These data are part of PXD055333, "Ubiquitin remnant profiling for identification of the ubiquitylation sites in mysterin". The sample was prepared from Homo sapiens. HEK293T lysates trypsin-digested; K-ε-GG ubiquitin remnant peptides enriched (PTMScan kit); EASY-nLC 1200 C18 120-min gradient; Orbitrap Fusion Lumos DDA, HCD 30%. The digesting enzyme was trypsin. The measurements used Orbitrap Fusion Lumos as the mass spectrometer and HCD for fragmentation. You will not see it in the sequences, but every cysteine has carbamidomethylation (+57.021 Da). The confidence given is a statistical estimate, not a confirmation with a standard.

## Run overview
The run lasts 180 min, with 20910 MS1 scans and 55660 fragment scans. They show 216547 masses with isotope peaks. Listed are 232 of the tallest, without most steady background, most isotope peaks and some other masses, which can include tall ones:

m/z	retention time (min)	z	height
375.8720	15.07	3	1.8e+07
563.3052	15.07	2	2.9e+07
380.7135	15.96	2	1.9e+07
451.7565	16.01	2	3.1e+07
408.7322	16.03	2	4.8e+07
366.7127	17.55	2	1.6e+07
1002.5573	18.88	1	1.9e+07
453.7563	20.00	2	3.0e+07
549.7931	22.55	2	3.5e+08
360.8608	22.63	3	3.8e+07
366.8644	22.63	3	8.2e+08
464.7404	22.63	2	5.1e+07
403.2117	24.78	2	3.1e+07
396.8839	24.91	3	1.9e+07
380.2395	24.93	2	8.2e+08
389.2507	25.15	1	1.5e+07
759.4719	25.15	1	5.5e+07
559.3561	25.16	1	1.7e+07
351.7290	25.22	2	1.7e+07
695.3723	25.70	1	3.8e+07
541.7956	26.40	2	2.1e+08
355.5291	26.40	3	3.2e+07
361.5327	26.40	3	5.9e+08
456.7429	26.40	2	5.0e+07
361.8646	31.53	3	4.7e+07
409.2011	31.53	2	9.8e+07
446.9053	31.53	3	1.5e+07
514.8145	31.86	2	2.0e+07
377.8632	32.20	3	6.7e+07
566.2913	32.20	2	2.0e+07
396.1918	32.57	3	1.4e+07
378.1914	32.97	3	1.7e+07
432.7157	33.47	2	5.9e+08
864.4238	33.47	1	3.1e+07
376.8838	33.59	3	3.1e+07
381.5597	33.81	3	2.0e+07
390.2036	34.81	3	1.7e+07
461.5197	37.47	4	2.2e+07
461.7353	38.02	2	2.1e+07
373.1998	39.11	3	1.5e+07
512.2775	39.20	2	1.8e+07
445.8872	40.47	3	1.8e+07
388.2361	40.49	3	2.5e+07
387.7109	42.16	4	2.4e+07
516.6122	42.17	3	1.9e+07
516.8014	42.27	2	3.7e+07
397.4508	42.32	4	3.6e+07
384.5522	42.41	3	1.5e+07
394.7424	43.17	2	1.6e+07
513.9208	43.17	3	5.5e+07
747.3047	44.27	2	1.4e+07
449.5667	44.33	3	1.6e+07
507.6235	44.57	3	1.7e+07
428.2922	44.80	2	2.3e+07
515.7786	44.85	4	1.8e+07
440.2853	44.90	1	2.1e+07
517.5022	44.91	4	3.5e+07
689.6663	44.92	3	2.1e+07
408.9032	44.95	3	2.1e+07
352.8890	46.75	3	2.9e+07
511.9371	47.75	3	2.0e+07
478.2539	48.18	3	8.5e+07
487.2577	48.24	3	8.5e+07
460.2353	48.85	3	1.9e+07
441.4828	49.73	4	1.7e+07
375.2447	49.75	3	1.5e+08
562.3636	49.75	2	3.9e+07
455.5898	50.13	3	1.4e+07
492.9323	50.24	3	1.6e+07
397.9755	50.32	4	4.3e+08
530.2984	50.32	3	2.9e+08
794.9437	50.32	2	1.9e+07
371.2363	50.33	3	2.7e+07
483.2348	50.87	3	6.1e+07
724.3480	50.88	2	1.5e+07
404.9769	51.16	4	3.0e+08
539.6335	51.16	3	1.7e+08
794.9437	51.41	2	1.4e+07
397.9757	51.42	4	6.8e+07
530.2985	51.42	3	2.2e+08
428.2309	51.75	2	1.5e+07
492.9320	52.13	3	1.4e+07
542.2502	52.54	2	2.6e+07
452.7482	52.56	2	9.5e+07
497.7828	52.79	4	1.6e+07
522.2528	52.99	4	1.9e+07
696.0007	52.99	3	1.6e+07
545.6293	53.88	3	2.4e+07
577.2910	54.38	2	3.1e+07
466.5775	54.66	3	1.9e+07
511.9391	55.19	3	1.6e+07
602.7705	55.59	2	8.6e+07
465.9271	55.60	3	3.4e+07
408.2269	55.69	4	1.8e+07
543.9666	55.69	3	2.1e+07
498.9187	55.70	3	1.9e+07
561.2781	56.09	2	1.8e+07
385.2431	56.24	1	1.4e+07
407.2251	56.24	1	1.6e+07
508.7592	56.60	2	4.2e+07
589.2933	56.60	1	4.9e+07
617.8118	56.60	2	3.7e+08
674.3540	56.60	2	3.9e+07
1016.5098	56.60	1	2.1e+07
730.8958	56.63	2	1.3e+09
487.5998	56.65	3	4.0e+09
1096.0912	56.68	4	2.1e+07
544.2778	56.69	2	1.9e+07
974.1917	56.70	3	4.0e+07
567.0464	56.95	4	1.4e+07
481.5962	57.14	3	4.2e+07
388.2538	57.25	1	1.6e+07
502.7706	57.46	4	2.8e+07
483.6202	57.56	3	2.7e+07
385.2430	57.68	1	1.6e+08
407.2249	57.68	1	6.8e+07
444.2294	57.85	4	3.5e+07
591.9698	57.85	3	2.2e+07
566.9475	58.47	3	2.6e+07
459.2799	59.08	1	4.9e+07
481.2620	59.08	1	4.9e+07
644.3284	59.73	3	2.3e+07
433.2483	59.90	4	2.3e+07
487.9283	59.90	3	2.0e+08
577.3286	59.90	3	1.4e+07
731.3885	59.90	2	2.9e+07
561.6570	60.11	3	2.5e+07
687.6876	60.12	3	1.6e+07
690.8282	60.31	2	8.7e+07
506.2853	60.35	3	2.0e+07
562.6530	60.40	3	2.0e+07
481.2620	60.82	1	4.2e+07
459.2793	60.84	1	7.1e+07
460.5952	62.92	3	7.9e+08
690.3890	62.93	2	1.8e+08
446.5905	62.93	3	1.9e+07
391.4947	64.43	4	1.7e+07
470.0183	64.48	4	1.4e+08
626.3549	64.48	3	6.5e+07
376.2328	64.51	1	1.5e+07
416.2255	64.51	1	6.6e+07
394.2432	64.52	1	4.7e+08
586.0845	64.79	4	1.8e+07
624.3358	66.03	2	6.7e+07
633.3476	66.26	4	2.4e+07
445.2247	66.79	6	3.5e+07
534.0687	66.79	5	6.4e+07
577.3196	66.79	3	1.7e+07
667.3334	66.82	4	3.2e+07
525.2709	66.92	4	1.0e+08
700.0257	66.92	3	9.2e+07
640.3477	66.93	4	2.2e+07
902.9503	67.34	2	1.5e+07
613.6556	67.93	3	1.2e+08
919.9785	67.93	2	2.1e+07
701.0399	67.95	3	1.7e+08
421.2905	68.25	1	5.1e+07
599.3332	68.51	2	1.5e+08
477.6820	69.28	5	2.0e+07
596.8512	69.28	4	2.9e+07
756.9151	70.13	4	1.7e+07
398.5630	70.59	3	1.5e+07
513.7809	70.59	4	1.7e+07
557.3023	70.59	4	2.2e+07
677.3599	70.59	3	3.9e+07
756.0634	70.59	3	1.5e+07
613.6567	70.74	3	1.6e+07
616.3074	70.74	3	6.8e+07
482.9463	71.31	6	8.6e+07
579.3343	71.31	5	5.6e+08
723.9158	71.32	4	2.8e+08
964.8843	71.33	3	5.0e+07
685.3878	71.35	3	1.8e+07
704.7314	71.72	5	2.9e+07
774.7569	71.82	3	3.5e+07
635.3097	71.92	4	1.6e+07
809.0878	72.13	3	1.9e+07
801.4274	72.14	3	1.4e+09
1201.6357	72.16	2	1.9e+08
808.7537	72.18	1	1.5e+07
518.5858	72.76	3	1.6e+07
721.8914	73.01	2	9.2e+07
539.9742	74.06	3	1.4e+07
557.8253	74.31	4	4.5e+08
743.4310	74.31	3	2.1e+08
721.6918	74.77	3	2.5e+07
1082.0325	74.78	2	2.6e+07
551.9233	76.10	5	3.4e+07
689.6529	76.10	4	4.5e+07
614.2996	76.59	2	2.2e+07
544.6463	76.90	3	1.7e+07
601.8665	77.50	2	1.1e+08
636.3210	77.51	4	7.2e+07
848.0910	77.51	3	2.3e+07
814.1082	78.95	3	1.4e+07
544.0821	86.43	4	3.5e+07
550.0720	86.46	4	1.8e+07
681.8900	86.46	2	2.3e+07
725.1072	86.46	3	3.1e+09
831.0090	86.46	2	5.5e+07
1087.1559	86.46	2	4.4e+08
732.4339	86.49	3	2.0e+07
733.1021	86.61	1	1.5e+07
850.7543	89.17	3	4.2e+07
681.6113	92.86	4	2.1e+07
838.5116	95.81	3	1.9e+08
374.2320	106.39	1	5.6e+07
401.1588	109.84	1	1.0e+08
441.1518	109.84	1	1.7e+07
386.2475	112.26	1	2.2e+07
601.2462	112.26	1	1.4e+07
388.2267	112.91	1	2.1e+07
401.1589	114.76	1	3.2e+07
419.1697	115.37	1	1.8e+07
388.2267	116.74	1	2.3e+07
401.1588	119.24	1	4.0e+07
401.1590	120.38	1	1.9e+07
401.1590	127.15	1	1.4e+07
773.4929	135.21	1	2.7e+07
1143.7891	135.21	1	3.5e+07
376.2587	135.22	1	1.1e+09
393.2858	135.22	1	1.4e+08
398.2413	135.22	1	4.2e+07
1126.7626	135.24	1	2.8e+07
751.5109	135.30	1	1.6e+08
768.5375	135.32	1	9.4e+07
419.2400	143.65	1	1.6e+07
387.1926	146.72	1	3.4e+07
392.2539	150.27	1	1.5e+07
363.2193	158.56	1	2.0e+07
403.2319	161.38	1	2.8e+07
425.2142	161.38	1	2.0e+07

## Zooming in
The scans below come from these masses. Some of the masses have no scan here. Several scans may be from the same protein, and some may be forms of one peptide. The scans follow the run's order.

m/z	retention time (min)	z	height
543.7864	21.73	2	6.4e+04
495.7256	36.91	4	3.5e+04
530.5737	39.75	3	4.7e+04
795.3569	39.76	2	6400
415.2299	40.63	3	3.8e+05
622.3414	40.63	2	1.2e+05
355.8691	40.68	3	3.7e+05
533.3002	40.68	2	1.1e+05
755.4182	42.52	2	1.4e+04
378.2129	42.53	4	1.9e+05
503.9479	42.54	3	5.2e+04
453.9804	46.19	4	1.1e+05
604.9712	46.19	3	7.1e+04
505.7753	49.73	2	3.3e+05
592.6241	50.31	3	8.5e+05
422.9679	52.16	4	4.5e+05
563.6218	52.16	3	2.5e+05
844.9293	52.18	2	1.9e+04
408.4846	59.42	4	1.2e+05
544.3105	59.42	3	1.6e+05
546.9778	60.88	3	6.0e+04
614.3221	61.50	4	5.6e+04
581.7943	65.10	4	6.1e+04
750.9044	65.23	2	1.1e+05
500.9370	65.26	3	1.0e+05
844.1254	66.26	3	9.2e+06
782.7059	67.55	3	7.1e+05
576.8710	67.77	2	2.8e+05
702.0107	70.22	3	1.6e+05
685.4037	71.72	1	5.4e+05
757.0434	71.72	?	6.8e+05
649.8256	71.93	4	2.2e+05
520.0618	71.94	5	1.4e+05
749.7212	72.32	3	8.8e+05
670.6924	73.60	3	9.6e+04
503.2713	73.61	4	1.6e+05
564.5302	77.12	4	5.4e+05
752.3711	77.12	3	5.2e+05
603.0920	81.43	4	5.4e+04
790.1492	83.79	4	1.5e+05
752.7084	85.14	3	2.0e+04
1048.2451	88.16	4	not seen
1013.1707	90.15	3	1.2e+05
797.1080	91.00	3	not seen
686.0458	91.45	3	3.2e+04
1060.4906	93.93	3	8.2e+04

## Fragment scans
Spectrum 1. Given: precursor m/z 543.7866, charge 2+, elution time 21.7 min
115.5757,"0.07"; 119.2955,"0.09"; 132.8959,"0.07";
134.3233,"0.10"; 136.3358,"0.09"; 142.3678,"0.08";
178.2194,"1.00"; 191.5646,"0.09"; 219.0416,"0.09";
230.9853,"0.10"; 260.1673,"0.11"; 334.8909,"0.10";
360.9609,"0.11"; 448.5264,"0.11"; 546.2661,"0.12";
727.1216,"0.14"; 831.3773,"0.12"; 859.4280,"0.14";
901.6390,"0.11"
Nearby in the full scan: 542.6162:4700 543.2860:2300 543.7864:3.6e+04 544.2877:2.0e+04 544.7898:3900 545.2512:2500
Suggested sequence: INAK[+114.0429]ANEGR
Probability: 0.75
Competing matches: nothing close
What each peak is: y(5) 546.2661, y(7) 859.4280

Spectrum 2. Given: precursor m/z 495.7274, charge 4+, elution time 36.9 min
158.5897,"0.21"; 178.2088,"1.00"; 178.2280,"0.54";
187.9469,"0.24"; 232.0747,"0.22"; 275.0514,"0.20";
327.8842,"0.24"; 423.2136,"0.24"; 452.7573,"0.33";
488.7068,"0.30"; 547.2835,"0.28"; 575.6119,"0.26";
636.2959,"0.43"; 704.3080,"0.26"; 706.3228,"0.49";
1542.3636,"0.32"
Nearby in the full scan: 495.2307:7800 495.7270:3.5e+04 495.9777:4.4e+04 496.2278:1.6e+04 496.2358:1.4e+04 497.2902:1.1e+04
Suggested sequence: ACVK[+114.0429]TYHYHCGVQDK
Probability: 0.60
Competing matches: nothing close
What each peak is: y(6) 706.3228, y(11)²⁺ 704.3080, b(2) 232.0747

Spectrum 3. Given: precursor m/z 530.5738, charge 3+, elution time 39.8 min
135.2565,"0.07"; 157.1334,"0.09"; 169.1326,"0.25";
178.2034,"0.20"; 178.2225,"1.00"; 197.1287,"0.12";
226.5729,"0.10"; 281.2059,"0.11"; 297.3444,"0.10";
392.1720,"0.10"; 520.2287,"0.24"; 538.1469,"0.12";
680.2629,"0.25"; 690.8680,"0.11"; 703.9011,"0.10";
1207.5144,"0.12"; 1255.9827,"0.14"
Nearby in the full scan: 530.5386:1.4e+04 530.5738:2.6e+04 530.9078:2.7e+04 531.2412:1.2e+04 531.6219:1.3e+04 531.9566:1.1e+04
Suggested sequence: PVWGGGNK[+114.0429]CGACGR
Probability: 0.90
Competing matches: nothing close
What each peak is: y(3) 392.1720, y(5) 520.2287, y(6) 680.2629, y(11) 1207.5144, b(2) 197.1287, a(2) 169.1326

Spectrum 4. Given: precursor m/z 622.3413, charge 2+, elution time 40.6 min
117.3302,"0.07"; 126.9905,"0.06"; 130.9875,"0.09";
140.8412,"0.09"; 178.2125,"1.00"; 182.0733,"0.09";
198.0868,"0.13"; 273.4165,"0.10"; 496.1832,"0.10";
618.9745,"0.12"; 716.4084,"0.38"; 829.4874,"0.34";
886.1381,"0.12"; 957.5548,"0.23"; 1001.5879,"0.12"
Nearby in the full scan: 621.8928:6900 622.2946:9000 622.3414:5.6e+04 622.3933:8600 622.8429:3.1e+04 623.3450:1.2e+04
Suggested sequence: ASGAQLEAK[+114.0429]VR
Probability: 0.90
Competing matches: nothing close
What each peak is: y(5) 716.4084, y(6) 829.4874, y(7) 957.5548, b(3)-H2O 198.0868

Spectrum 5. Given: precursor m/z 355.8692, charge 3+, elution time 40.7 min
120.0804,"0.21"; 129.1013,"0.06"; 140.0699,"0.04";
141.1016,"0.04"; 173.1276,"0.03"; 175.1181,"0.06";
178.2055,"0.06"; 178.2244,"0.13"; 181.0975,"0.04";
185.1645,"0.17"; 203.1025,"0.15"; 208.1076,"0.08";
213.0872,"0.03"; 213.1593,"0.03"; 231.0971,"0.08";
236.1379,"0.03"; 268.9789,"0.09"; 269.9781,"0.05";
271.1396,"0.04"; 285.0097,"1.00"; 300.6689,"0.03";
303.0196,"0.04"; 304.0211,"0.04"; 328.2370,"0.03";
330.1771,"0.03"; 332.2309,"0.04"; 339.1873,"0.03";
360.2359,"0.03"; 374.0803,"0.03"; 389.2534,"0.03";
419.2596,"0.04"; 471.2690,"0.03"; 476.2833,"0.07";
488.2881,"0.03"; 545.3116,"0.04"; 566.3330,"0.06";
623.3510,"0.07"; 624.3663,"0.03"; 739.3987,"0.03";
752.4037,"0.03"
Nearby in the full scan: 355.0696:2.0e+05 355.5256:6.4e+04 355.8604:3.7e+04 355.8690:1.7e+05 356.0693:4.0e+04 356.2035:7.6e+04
Suggested sequence: LVTEFSK[+114.0429]K
Probability: 0.95
Competing matches: nothing close
What each peak is: y(2) 389.2534, y(3) 476.2833, y(4) 623.3510, y(5) 752.4037, b(2) 213.1593, y(1)-H2O 129.1013, a(2) 185.1645, imm F 120.0804

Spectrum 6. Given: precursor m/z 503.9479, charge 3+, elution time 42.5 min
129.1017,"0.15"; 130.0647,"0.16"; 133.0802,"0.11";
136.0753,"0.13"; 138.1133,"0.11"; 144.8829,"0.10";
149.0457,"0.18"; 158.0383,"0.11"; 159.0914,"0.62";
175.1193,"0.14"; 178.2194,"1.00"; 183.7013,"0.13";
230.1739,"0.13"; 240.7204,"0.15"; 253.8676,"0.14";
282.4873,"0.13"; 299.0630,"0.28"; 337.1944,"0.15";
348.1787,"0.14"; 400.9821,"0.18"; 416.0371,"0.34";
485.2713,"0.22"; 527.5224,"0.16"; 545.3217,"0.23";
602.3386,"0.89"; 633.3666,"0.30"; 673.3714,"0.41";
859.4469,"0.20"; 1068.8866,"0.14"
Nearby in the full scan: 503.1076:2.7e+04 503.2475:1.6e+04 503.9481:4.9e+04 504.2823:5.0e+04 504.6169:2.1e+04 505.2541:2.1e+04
Suggested sequence: IIHTSVWAGQK[+114.0429]R
Probability: 0.90
Competing matches: nothing close
What each peak is: y(1) 175.1193, y(3) 545.3217, y(4) 602.3386, y(5) 673.3714, y(5)²⁺ 337.1944, y(6) 859.4469, b(6)-H2O 633.3666, imm W 159.0914

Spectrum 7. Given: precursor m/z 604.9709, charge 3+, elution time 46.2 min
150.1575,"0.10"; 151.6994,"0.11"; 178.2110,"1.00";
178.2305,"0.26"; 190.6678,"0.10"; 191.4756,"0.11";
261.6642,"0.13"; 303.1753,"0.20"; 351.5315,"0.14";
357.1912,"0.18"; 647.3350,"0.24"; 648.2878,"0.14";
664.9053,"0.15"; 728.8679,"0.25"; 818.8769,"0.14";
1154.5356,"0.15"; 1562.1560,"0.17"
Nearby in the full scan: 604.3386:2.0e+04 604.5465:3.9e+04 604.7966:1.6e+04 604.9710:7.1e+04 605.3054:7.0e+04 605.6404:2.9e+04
Suggested sequence: GGK[+114.0429]YAINPHLTEDQR
Probability: 0.90
Competing matches: nothing close
What each peak is: y(2) 303.1753, y(5) 648.2878, y(11)²⁺ 647.3350, y(12)²⁺ 728.8679, b(3) 357.1912

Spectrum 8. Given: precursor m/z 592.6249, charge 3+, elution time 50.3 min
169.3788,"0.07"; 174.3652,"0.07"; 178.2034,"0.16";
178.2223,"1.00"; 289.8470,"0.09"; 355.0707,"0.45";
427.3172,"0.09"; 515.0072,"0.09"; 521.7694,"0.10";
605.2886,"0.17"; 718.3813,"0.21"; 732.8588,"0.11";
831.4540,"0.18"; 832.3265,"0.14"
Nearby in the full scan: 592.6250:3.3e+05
Suggested sequence: DK[+114.0429]ECGQLLISENQK
Probability: 0.90
Competing matches: nothing close
What each peak is: y(5) 605.2886, y(6) 718.3813, y(7) 831.4540, b(6) 832.3265

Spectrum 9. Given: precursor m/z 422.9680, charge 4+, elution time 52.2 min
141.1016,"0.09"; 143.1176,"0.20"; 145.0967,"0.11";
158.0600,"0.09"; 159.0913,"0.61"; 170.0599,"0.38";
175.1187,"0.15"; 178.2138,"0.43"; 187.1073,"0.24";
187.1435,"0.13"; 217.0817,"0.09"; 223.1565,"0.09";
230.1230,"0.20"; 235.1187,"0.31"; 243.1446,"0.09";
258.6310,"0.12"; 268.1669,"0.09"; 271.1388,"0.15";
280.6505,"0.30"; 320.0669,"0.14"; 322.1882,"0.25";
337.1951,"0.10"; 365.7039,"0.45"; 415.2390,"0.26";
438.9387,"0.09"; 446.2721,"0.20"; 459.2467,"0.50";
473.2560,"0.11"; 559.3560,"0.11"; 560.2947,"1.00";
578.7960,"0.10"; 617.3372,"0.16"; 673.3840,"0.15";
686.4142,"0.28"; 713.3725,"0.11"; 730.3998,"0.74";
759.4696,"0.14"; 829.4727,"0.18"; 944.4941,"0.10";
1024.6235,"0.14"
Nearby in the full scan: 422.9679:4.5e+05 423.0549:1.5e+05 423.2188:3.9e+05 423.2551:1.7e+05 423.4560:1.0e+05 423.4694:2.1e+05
Suggested sequence: WSK[+114.0429]QTDVGITHFR
Probability: 0.99
Competing matches: nothing close
What each peak is: y(1) 175.1187, y(2) 322.1882, y(3) 459.2467, y(3)²⁺ 230.1230, y(4) 560.2947, y(4)²⁺ 280.6505, y(5) 673.3840, y(5)²⁺ 337.1951, y(6) 730.3998, y(6)²⁺ 365.7039, y(7) 829.4727, y(7)²⁺ 415.2390, y(8) 944.4941, b(3)²⁺ 258.6310, y(6)-NH3 713.3725, y(10)-NH3²⁺ 578.7960, internal TD 217.0817, imm W 159.0913

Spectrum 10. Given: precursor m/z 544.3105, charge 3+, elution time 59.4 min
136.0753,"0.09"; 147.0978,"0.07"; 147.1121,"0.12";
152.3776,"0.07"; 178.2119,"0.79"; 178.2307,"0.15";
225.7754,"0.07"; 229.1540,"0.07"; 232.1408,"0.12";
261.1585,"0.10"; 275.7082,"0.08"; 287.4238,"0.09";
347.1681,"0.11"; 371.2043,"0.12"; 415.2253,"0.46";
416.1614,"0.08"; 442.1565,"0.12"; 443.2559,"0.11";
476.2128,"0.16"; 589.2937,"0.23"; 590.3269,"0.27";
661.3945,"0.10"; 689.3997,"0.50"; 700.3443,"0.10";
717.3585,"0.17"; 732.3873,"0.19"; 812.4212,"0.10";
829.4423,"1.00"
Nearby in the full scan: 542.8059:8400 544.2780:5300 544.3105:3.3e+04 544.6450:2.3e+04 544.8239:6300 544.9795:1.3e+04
Suggested sequence: K[+114.0429]SIFVLPNDDLKK
Probability: 0.99
Competing matches: nothing close
What each peak is: y(1) 147.1121, y(6) 732.3873, y(7) 829.4423, y(7)²⁺ 415.2253, b(3) 443.2559, b(4) 590.3269, b(5) 689.3997, y(7)-NH3 812.4212, internal IF 261.1585, internal PNDD 442.1565

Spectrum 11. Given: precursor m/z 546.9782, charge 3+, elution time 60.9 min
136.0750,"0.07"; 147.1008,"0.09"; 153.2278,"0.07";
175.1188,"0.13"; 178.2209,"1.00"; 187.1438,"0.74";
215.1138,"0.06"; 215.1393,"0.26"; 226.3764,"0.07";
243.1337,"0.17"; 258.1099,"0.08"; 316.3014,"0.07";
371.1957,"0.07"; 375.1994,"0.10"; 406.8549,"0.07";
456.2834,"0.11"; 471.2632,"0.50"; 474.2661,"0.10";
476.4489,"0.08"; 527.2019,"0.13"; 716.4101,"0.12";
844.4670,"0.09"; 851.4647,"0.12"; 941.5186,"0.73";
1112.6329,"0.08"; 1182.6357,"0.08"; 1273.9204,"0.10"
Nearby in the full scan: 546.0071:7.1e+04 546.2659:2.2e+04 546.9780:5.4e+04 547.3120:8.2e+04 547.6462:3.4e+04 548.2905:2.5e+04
Suggested sequence: TLIEAGLPQK[+114.0429]VAER
Probability: 0.99
Competing matches: nothing close
What each peak is: y(1) 175.1188, y(3) 375.1994, y(4) 474.2661, y(5) 716.4101, y(6) 844.4670, y(7) 941.5186, y(7)²⁺ 471.2632, b(2) 215.1393, a(2) 187.1438, internal IE 243.1337, internal EAG 258.1099, internal IEAG 371.1957

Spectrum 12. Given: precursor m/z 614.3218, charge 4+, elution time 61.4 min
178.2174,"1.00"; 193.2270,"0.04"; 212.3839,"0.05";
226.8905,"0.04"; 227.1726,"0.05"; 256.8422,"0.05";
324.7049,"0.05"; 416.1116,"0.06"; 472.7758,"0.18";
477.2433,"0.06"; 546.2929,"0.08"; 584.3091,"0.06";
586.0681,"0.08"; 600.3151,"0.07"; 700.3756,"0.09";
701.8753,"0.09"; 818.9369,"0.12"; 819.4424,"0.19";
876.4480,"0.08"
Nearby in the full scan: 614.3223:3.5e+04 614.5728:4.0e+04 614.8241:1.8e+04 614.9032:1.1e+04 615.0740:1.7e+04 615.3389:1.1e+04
Suggested sequence: GGK[+114.0429]YAINPHLTEDQRFPQLR
Probability: 0.60
Competing matches: nothing close
What each peak is: y(7)²⁺ 472.7758, y(11)²⁺ 701.8753, y(13)²⁺ 818.9369, y(13)³⁺ 546.2929, y(14)³⁺ 584.3091, y(13)²⁺ M+1 819.4424

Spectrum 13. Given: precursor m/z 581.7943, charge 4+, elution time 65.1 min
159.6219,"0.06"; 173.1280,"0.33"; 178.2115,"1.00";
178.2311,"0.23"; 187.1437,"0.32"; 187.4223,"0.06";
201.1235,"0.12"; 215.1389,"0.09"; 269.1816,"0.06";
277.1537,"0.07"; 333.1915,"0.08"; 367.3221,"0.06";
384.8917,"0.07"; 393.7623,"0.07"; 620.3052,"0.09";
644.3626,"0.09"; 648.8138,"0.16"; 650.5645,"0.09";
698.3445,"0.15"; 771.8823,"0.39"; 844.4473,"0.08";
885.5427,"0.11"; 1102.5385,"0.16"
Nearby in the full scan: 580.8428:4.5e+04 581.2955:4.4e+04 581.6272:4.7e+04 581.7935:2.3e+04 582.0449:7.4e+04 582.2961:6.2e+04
Suggested sequence: YIVSVGYQHDM[+15.9949]IVNVWAWK
Probability: 0.25
Competing matches: nothing close
What each peak is: y(2) 333.1915, y(12)²⁺ 771.8823, b(2) 277.1537

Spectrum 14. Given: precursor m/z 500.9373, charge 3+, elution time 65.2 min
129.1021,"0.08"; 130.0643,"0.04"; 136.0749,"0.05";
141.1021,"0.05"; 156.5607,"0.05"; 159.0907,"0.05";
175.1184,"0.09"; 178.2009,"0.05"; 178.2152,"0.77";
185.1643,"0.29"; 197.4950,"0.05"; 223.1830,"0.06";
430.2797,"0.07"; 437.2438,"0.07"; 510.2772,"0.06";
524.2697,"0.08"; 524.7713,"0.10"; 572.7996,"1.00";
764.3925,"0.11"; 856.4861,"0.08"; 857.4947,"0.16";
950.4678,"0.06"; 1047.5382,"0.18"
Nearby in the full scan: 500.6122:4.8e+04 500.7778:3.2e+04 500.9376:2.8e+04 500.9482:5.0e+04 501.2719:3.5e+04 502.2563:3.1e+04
Suggested sequence: LVGSPPWK[+114.0429]EAFR
Probability: 0.90
Competing matches: nothing close
What each peak is: y(1) 175.1184, y(5) 764.3925, y(6) 950.4678, y(7) 1047.5382, y(7)²⁺ 524.2697, y(8)²⁺ 572.7996, a(2) 185.1643, imm W 159.0907, y(7)²⁺ M+1 524.7713

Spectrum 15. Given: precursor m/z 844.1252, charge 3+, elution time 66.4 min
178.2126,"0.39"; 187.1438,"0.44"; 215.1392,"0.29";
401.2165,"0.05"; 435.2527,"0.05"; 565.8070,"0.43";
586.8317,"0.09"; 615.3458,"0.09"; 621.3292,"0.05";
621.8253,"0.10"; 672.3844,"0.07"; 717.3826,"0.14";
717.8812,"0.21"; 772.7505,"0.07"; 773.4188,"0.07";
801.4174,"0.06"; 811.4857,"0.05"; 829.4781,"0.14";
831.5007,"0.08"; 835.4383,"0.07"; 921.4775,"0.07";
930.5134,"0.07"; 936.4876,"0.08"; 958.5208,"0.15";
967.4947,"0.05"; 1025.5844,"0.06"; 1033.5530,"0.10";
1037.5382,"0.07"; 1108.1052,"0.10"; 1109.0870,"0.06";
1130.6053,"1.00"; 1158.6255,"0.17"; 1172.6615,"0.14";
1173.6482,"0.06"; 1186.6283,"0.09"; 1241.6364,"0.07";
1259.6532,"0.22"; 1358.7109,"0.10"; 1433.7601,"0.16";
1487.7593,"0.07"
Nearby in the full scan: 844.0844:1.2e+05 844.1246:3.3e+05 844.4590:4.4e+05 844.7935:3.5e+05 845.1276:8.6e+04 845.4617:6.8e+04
Suggested sequence: not identified

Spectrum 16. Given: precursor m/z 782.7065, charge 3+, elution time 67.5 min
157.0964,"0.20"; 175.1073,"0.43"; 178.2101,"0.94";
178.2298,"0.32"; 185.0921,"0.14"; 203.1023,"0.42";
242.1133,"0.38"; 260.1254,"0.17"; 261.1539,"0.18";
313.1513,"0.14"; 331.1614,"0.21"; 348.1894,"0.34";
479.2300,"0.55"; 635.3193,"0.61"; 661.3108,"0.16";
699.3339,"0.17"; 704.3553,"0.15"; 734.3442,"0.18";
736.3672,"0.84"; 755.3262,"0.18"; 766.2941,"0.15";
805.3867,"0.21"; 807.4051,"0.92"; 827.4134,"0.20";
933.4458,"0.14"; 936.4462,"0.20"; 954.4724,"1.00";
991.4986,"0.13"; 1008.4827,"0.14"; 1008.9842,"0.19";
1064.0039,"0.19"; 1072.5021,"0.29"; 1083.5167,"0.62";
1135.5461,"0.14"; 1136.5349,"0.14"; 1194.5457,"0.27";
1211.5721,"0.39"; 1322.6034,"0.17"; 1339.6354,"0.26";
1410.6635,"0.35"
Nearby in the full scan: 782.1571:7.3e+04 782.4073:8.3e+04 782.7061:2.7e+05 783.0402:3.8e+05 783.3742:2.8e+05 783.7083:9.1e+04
Suggested sequence: TTGASFEK[+114.0429]AQQEFATGVMSNK
Probability: 0.99
Competing matches: nothing close
What each peak is: y(2) 261.1539, y(3) 348.1894, y(4) 479.2300, y(6) 635.3193, y(7) 736.3672, y(8) 807.4051, y(9) 954.4724, y(10) 1083.5167, y(11) 1211.5721, y(12) 1339.6354, y(13) 1410.6635, y(17)²⁺ 1008.4827, y(19)²⁺ 1072.5021, b(2) 203.1023, b(3) 260.1254, b(4) 331.1614, b(8) 936.4462, b(10) 1135.5461, y(11)-NH3 1194.5457, y(12)-NH3 1322.6034, y(12)-H2O²⁺ 661.3108, y(19)-NH3²⁺ 1064.0039, b(2)-H2O 185.0921, b(3)-H2O 242.1133, b(4)-H2O 313.1513, a(2) 175.1073, internal GV 157.0964, y(17)²⁺ M+1 1008.9842

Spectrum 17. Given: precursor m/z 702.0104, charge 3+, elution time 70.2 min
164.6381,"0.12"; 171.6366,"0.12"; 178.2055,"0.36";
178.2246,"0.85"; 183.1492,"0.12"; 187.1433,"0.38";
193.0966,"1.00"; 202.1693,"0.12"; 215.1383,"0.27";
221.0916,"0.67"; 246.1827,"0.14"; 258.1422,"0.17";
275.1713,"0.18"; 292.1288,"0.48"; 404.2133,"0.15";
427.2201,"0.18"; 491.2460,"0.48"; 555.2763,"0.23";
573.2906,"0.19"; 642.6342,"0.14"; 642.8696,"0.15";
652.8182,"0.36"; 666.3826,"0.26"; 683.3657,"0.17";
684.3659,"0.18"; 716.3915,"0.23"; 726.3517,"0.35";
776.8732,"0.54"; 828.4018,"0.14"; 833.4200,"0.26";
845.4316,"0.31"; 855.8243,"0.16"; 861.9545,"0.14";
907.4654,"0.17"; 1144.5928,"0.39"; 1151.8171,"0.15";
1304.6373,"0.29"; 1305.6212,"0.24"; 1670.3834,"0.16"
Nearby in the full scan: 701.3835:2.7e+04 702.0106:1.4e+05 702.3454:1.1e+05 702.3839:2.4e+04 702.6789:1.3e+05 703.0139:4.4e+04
Suggested sequence: GYAFITFCGK[+114.0429]EAAQEAVK
Probability: 0.99
Competing matches: nothing close
What each peak is: y(2) 246.1827, y(7) 716.3915, y(8) 845.4316, y(10) 1144.5928, y(11) 1304.6373, y(11)²⁺ 652.8182, y(12)²⁺ 726.3517, y(13)²⁺ 776.8732, y(14)²⁺ 833.4200, b(2) 221.0916, b(3) 292.1288, y(8)-NH3 828.4018, a(2) 193.0966, internal IT-CO 187.1433, internal IT 215.1383

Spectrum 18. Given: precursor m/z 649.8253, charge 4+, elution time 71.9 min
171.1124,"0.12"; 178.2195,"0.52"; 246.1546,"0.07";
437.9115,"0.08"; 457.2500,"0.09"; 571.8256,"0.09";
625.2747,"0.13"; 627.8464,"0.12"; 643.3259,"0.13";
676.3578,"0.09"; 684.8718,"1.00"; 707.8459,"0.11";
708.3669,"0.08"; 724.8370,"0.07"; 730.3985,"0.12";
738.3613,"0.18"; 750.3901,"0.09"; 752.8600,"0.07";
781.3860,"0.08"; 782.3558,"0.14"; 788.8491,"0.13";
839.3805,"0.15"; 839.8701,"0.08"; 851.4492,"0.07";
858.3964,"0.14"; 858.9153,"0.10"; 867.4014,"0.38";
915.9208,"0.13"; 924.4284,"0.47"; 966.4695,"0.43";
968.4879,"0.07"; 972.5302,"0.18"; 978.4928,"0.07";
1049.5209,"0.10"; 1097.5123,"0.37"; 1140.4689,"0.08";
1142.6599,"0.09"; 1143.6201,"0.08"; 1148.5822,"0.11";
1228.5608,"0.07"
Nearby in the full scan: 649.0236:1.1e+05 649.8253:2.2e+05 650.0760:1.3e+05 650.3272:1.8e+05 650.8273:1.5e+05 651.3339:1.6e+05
Suggested sequence: AAVMHDILDMMPEGIK[+114.0429]QNK[+114.0429]AR
Probability: 0.90
Competing matches: nothing close
What each peak is: y(2) 246.1546, y(5) 730.3985, y(6) 972.5302, y(8) 1142.6599, y(8)²⁺ 571.8256, y(10)²⁺ 684.8718, y(11)²⁺ 750.3901, b(6) 625.2747, b(7) 738.3613, b(8) 851.4492, b(9) 966.4695, b(10) 1097.5123, b(11) 1228.5608, y(10)-NH3²⁺ 676.3578, internal AV 171.1124

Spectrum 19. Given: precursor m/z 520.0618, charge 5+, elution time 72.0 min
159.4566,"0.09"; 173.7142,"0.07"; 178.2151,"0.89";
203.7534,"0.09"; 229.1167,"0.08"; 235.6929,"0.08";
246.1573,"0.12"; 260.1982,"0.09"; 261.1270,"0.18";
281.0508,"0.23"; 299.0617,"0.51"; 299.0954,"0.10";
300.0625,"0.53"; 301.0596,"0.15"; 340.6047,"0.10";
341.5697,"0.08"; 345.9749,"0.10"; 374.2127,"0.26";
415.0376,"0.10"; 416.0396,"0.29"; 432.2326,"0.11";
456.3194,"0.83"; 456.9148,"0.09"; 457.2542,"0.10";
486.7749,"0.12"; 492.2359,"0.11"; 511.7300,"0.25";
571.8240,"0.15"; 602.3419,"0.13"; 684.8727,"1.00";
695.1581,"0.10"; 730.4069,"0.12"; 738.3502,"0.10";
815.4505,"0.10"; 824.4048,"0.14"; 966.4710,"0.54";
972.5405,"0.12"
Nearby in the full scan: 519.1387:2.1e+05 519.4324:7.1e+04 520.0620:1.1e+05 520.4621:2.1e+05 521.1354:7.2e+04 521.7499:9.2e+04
Suggested sequence: AAVMHDILDMMPEGIK[+114.0429]QNK[+114.0429]AR
Probability: 0.40
Competing matches: nothing close
What each peak is: y(2) 246.1573, y(4) 602.3419, y(5) 730.4069, y(6) 972.5405, y(6)²⁺ 486.7749, y(8)²⁺ 571.8240, y(10)²⁺ 684.8727, y(10)³⁺ 456.9148, b(7) 738.3502, b(9) 966.4710, b(5)-H2O 492.2359

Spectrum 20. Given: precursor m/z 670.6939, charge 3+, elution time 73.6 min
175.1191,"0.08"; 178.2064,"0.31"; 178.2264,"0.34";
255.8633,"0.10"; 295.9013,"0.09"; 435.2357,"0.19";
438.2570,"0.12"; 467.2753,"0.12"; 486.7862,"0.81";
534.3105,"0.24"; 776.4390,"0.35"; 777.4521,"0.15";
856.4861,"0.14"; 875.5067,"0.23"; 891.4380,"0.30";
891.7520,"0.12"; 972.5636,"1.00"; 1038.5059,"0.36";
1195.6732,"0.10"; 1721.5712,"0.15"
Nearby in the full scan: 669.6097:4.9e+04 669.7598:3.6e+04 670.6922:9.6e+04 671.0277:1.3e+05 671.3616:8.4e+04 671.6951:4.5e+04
Suggested sequence: KFGEAIGMGFPVK[+114.0429]VPYR
Probability: 0.90
Competing matches: nothing close
What each peak is: y(1) 175.1191, y(3) 435.2357, y(4) 534.3105, y(5) 776.4390, y(6) 875.5067, y(6)²⁺ 438.2570, y(7) 972.5636, y(7)²⁺ 486.7862, b(9) 891.4380, b(10) 1038.5059

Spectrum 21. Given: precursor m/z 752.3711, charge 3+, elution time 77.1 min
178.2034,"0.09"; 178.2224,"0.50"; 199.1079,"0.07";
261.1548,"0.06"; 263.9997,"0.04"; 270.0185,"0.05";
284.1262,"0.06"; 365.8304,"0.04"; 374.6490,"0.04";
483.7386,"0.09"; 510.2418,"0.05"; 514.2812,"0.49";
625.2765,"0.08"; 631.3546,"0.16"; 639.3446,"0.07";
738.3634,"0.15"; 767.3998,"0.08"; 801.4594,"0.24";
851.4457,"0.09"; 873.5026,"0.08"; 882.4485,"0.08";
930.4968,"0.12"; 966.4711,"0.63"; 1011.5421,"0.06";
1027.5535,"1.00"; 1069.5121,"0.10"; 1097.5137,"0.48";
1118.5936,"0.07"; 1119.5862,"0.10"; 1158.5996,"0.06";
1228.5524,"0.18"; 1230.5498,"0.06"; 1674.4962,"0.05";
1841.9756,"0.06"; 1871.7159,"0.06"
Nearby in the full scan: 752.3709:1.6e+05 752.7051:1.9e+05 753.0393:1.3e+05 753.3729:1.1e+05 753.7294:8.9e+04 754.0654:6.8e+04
Against scan 18, this peptide measures about 341.18 Da lighter. Recurring here: scan 18's b(6), b(7), b(8), b(9), b(10) and b(11). Shifted by that mass, divided by the ion's charge: that scan's y(6) to 631.3546 (y(4) here), y(10)²⁺ to 514.2812 (y(8)²⁺ here).
Suggested sequence: AAVMHDILDMMPEGIK[+114.0429]QNK
Probability: 0.99
Competing matches: nothing close
What each peak is: y(2) 261.1548, y(4) 631.3546, y(6) 801.4594, y(7) 930.4968, y(8) 1027.5535, y(8)²⁺ 514.2812, y(9) 1158.5996, b(6) 625.2765, b(7) 738.3634, b(8) 851.4457, b(9) 966.4711, b(9)²⁺ 483.7386, b(10) 1097.5137, b(11) 1228.5524, a(10) 1069.5121, internal PEG 284.1262, internal PEGIK[+114.0429] 639.3446, internal PEGIK[+114.0429]Q 767.3998

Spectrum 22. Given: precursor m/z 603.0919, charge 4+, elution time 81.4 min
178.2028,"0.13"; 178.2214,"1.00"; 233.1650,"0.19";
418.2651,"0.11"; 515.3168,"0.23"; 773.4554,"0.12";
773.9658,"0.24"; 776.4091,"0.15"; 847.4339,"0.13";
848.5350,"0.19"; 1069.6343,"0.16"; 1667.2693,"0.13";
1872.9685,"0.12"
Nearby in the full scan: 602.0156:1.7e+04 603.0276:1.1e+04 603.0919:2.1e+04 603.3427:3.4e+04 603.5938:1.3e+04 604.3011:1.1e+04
Suggested sequence: GGVSAVAGGVTAVGSAVVNK[+114.0429]VPLTGK
Probability: 0.60
Competing matches: nothing close
What each peak is: y(4) 418.2651, y(5) 515.3168, y(9) 1069.6343

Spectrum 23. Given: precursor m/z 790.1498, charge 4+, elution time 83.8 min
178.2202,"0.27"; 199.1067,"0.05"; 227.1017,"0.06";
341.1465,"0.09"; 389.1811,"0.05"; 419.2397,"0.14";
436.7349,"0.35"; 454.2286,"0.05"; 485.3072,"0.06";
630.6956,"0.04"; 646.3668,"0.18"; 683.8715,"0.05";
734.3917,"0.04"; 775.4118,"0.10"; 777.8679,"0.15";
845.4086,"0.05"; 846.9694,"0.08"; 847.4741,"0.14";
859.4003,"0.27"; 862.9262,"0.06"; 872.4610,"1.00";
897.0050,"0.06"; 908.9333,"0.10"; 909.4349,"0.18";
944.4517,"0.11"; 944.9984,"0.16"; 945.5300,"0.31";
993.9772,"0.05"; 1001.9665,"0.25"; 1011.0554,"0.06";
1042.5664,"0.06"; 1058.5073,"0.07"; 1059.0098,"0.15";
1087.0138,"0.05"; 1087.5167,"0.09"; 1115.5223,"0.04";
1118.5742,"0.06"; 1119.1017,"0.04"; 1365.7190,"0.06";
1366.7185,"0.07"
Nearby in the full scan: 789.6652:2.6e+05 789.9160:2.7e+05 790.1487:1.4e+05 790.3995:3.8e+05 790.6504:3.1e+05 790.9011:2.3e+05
Suggested sequence: AVPYQK[+114.0429]FEAHPNDLYVEGLPENIPFR
Probability: 0.90
Competing matches: nothing close
What each peak is: y(3) 419.2397, y(5) 646.3668, y(6) 775.4118, y(7) 872.4610, y(7)²⁺ 436.7349, y(9) 1042.5664, b(14)²⁺ 862.9262, b(15)²⁺ 944.4517, b(16)²⁺ 993.9772, b(17)²⁺ 1058.5073, b(18)²⁺ 1087.0138, internal PE-CO 199.1067, internal PE 227.1017, internal PEN 341.1465, internal PYQ 389.1811, internal LPEN 454.2286, b(17)²⁺ M+1 1059.0098, b(18)²⁺ M+1 1087.5167

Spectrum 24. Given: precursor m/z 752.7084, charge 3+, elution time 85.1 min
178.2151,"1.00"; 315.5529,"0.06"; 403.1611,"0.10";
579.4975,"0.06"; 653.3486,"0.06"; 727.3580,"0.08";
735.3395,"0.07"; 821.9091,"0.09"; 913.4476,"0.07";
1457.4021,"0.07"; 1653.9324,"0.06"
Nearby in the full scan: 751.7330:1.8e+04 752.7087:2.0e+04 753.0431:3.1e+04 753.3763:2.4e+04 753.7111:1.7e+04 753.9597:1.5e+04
Suggested sequence: [-17.0265]-QYQVLK[+114.0429]QNPFWWTHQR
Probability: 0.60
Competing matches: nothing close
What each peak is: y(5) 727.3580, y(6) 913.4476, b(3) 403.1611

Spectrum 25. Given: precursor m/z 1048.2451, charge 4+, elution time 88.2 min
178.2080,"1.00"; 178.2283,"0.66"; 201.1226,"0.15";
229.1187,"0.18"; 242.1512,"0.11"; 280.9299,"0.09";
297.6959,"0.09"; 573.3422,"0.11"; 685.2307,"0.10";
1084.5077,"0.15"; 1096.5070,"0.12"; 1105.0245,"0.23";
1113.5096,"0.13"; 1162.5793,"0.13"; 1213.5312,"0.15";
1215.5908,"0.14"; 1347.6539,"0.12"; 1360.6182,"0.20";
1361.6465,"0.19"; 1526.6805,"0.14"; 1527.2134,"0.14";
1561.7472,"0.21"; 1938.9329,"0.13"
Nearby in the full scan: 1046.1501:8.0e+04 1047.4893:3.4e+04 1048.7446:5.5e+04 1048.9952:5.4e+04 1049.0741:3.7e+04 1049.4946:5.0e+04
Suggested sequence: DLEAADAAALQAGNGEEEILPHCNLQVFTYTCDVGK[+114.0429]R
Probability: 0.60
Competing matches: nothing close
What each peak is: y(4) 573.3422, y(10) 1360.6182, y(17)²⁺ 1105.0245, b(2) 229.1187, y(17)-NH3²⁺ 1096.5070, a(2) 201.1226

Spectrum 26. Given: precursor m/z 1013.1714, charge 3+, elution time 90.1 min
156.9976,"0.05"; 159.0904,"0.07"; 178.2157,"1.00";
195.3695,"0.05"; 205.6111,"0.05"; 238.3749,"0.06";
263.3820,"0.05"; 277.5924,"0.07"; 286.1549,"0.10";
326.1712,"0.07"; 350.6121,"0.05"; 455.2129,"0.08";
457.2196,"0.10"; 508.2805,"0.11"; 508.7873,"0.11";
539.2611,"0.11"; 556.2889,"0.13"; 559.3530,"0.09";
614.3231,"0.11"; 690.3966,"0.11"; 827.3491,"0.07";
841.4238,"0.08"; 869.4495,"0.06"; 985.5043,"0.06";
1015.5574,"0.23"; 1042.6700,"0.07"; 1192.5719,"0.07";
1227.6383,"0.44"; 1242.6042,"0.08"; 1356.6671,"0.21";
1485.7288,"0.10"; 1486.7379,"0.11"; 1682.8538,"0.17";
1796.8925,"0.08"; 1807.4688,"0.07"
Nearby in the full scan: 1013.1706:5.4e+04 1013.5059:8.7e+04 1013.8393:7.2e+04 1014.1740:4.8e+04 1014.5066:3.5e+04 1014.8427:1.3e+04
Suggested sequence: VWGNVVTVEWADPVEEPDPEVMAK[+114.0429]VK
Probability: 0.90
Competing matches: nothing close
What each peak is: y(4) 559.3530, y(5) 690.3966, y(8) 1015.5574, y(8)²⁺ 508.2805, y(10) 1227.6383, y(10)²⁺ 614.3231, y(12) 1485.7288, y(14)²⁺ 841.4238, y(15) 1796.8925, b(2) 286.1549, b(4) 457.2196, b(5) 556.2889, b(12) 1356.6671, b(5)-NH3 539.2611, internal PVE 326.1712, internal PVEE 455.2129, imm W 159.0904, y(8)²⁺ M+1 508.7873, y(12) M+1 1486.7379

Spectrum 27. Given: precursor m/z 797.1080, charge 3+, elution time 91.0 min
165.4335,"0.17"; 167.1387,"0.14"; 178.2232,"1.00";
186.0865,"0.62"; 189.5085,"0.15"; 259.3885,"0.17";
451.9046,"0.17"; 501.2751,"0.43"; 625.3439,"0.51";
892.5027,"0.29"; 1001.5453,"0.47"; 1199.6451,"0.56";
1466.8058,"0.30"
Suggested sequence: ANIPWK[+114.0429]VPGLPTPIENM[+15.9949]ILR
Probability: 0.60
Competing matches: nothing close
What each peak is: y(8) 1001.5453, y(8)²⁺ 501.2751, y(10) 1199.6451, y(13) 1466.8058, b(2) 186.0865, internal PWK[+114.0429]V 625.3439

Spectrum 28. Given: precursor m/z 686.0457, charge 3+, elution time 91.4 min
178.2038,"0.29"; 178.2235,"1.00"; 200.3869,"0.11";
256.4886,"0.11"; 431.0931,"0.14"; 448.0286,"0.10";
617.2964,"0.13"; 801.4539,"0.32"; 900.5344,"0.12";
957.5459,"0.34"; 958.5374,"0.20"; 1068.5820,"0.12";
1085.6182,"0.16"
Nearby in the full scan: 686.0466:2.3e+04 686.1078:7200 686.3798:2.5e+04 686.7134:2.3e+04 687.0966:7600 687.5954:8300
Suggested sequence: LQGSVMELLQGVDGVIK[+114.0429]R
Probability: 0.60
Competing matches: nothing close
What each peak is: y(6) 801.4539, y(7) 900.5344, y(8) 957.5459, y(9) 1085.6182, y(9)-NH3 1068.5820

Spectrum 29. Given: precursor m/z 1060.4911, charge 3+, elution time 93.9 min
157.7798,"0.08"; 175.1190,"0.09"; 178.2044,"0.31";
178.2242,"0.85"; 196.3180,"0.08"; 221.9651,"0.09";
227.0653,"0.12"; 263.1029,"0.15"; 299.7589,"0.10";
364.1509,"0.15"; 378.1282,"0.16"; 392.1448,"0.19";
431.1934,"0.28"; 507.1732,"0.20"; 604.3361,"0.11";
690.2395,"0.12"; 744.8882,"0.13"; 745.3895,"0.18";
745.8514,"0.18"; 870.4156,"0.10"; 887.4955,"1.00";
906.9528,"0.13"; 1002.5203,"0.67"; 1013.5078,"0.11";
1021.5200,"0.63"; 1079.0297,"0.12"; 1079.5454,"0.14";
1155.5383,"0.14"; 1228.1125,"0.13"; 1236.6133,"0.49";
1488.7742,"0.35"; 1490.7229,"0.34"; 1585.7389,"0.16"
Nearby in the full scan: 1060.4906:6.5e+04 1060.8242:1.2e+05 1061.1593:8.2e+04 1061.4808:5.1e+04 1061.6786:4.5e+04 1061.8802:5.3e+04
Suggested sequence: [+42.0106]-SDFDSNPFADPDLNNPFK[+114.0429]DPSVTQVTR
Probability: 0.90
Competing matches: nothing close
What each peak is: y(1) 175.1190, y(5) 604.3361, y(8) 887.4955, y(9) 1002.5203, y(12) 1488.7742, y(12)²⁺ 744.8882, y(17)²⁺ 1021.5200, y(18)²⁺ 1079.0297, y(21)²⁺ 1236.6133, b(3) 392.1448, b(4) 507.1732, y(15)-NH3²⁺ 906.9528, y(21)-NH3²⁺ 1228.1125, b(2)-H2O 227.0653, b(6)-H2O 690.2395, a(3) 364.1509, internal DF 263.1029, internal DFD 378.1282, internal PFAD 431.1934, y(12)²⁺ M+1 745.3895

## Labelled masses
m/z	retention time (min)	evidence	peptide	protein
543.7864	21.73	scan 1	INAK[+114.0429]ANEGR (uncertain)	BAG2, if the peptide is right
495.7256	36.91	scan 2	ACVK[+114.0429]TYHYHCGVQDK (uncertain)	PHF6, if the peptide is right
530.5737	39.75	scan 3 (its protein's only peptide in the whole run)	PVWGGGNK[+114.0429]CGACGR	CSRP2 (rests on one peptide)
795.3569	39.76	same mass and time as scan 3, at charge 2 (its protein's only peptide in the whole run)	PVWGGGNK[+114.0429]CGACGR	CSRP2 (rests on one peptide)
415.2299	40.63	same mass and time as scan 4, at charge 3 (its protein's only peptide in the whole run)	ASGAQLEAK[+114.0429]VR	TMEM109 (rests on one peptide)
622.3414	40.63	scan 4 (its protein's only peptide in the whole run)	ASGAQLEAK[+114.0429]VR	TMEM109 (rests on one peptide)
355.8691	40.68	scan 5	LVTEFSK[+114.0429]K	NOB1
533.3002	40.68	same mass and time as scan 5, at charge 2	LVTEFSK[+114.0429]K	NOB1
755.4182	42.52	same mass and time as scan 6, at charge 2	IIHTSVWAGQK[+114.0429]R	PRPF8
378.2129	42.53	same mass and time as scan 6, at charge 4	IIHTSVWAGQK[+114.0429]R	PRPF8
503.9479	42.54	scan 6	IIHTSVWAGQK[+114.0429]R	PRPF8
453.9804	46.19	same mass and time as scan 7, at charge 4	GGK[+114.0429]YAINPHLTEDQR	NOB1
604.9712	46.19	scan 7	GGK[+114.0429]YAINPHLTEDQR	NOB1
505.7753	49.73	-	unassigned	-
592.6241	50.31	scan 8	DK[+114.0429]ECGQLLISENQK	PHF6
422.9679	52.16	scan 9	WSK[+114.0429]QTDVGITHFR	PRPF8
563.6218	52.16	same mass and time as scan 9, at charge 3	WSK[+114.0429]QTDVGITHFR	PRPF8
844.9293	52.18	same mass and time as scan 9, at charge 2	WSK[+114.0429]QTDVGITHFR	PRPF8
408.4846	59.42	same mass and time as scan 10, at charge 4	K[+114.0429]SIFVLPNDDLKK	BPTF
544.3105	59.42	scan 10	K[+114.0429]SIFVLPNDDLKK	BPTF
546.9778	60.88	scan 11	TLIEAGLPQK[+114.0429]VAER	HNRNPR
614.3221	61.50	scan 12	GGK[+114.0429]YAINPHLTEDQRFPQLR (uncertain)	NOB1, if the peptide is right
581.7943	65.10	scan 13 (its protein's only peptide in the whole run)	YIVSVGYQHDM[+15.9949]IVNVWAWK (only a guess)	MAPKBP1, if the peptide is right (rests on one peptide)
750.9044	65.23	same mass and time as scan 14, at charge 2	LVGSPPWK[+114.0429]EAFR	RPAIN
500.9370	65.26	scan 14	LVGSPPWK[+114.0429]EAFR	RPAIN
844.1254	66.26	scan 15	unassigned	-
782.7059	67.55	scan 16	TTGASFEK[+114.0429]AQQEFATGVMSNK	SCAMP1
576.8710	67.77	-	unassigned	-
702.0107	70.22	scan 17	GYAFITFCGK[+114.0429]EAAQEAVK	HNRNPR
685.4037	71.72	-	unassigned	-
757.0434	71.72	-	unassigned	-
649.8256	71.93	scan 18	AAVMHDILDMMPEGIK[+114.0429]QNK[+114.0429]AR	PRPF8
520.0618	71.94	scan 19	AAVMHDILDMMPEGIK[+114.0429]QNK[+114.0429]AR (only a guess)	PRPF8, if the peptide is right
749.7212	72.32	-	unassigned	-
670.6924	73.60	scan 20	KFGEAIGMGFPVK[+114.0429]VPYR	GTF2I
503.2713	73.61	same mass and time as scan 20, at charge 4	KFGEAIGMGFPVK[+114.0429]VPYR	GTF2I
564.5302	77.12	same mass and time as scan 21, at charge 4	AAVMHDILDMMPEGIK[+114.0429]QNK	PRPF8
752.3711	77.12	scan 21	AAVMHDILDMMPEGIK[+114.0429]QNK	PRPF8
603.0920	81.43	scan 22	GGVSAVAGGVTAVGSAVVNK[+114.0429]VPLTGK (uncertain)	TMEM263, if the peptide is right
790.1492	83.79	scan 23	AVPYQK[+114.0429]FEAHPNDLYVEGLPENIPFR	GTF2I
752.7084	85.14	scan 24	[-17.0265]-QYQVLK[+114.0429]QNPFWWTHQR (uncertain)	PRPF8, if the peptide is right
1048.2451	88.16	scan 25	DLEAADAAALQAGNGEEEILPHCNLQVFTYTCDVGK[+114.0429]R (uncertain)	RDH10, if the peptide is right
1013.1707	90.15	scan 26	VWGNVVTVEWADPVEEPDPEVMAK[+114.0429]VK	HNRNPR
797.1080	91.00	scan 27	ANIPWK[+114.0429]VPGLPTPIENM[+15.9949]ILR (uncertain)	PRPF8, if the peptide is right
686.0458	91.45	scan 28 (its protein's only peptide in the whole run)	LQGSVMELLQGVDGVIK[+114.0429]R (uncertain)	TRIM5, if the peptide is right (rests on one peptide)
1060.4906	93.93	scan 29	[+42.0106]-SDFDSNPFADPDLNNPFK[+114.0429]DPSVTQVTR	SCAMP1

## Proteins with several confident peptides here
- Scans 5 and 7: 2 peptides of RNA-binding protein NOB1 (NOB1, Q9ULX3). These scans cover residues 65-72 and 331-345 of its 412 residues. Scan 12 may belong here too.
- Scans 6, 9, 18 and 21: 4 peptides of Pre-mRNA-processing-splicing factor 8 (PRPF8, Q6P2Q9). These scans cover residues 687-707, 1342-1354 and 1821-1832 of its 2335 residues. Scans 19, 24 and 27 may belong here too.
- Scans 11, 17 and 26: 3 peptides of Heterogeneous nuclear ribonucleoprotein R (HNRNPR, O43390). These scans cover residues 32-45, 207-224 and 316-341 of its 633 residues.
- Scans 16 and 29: 2 peptides of Secretory carrier-associated membrane protein 1 (SCAMP1, O15126). These scans cover residues 2-28 and 291-311 of its 338 residues.
- Scans 20 and 23: 2 peptides of General transcription factor II-I (GTF2I, P78347). These scans cover residues 489-514 and 879-895 of its 998 residues.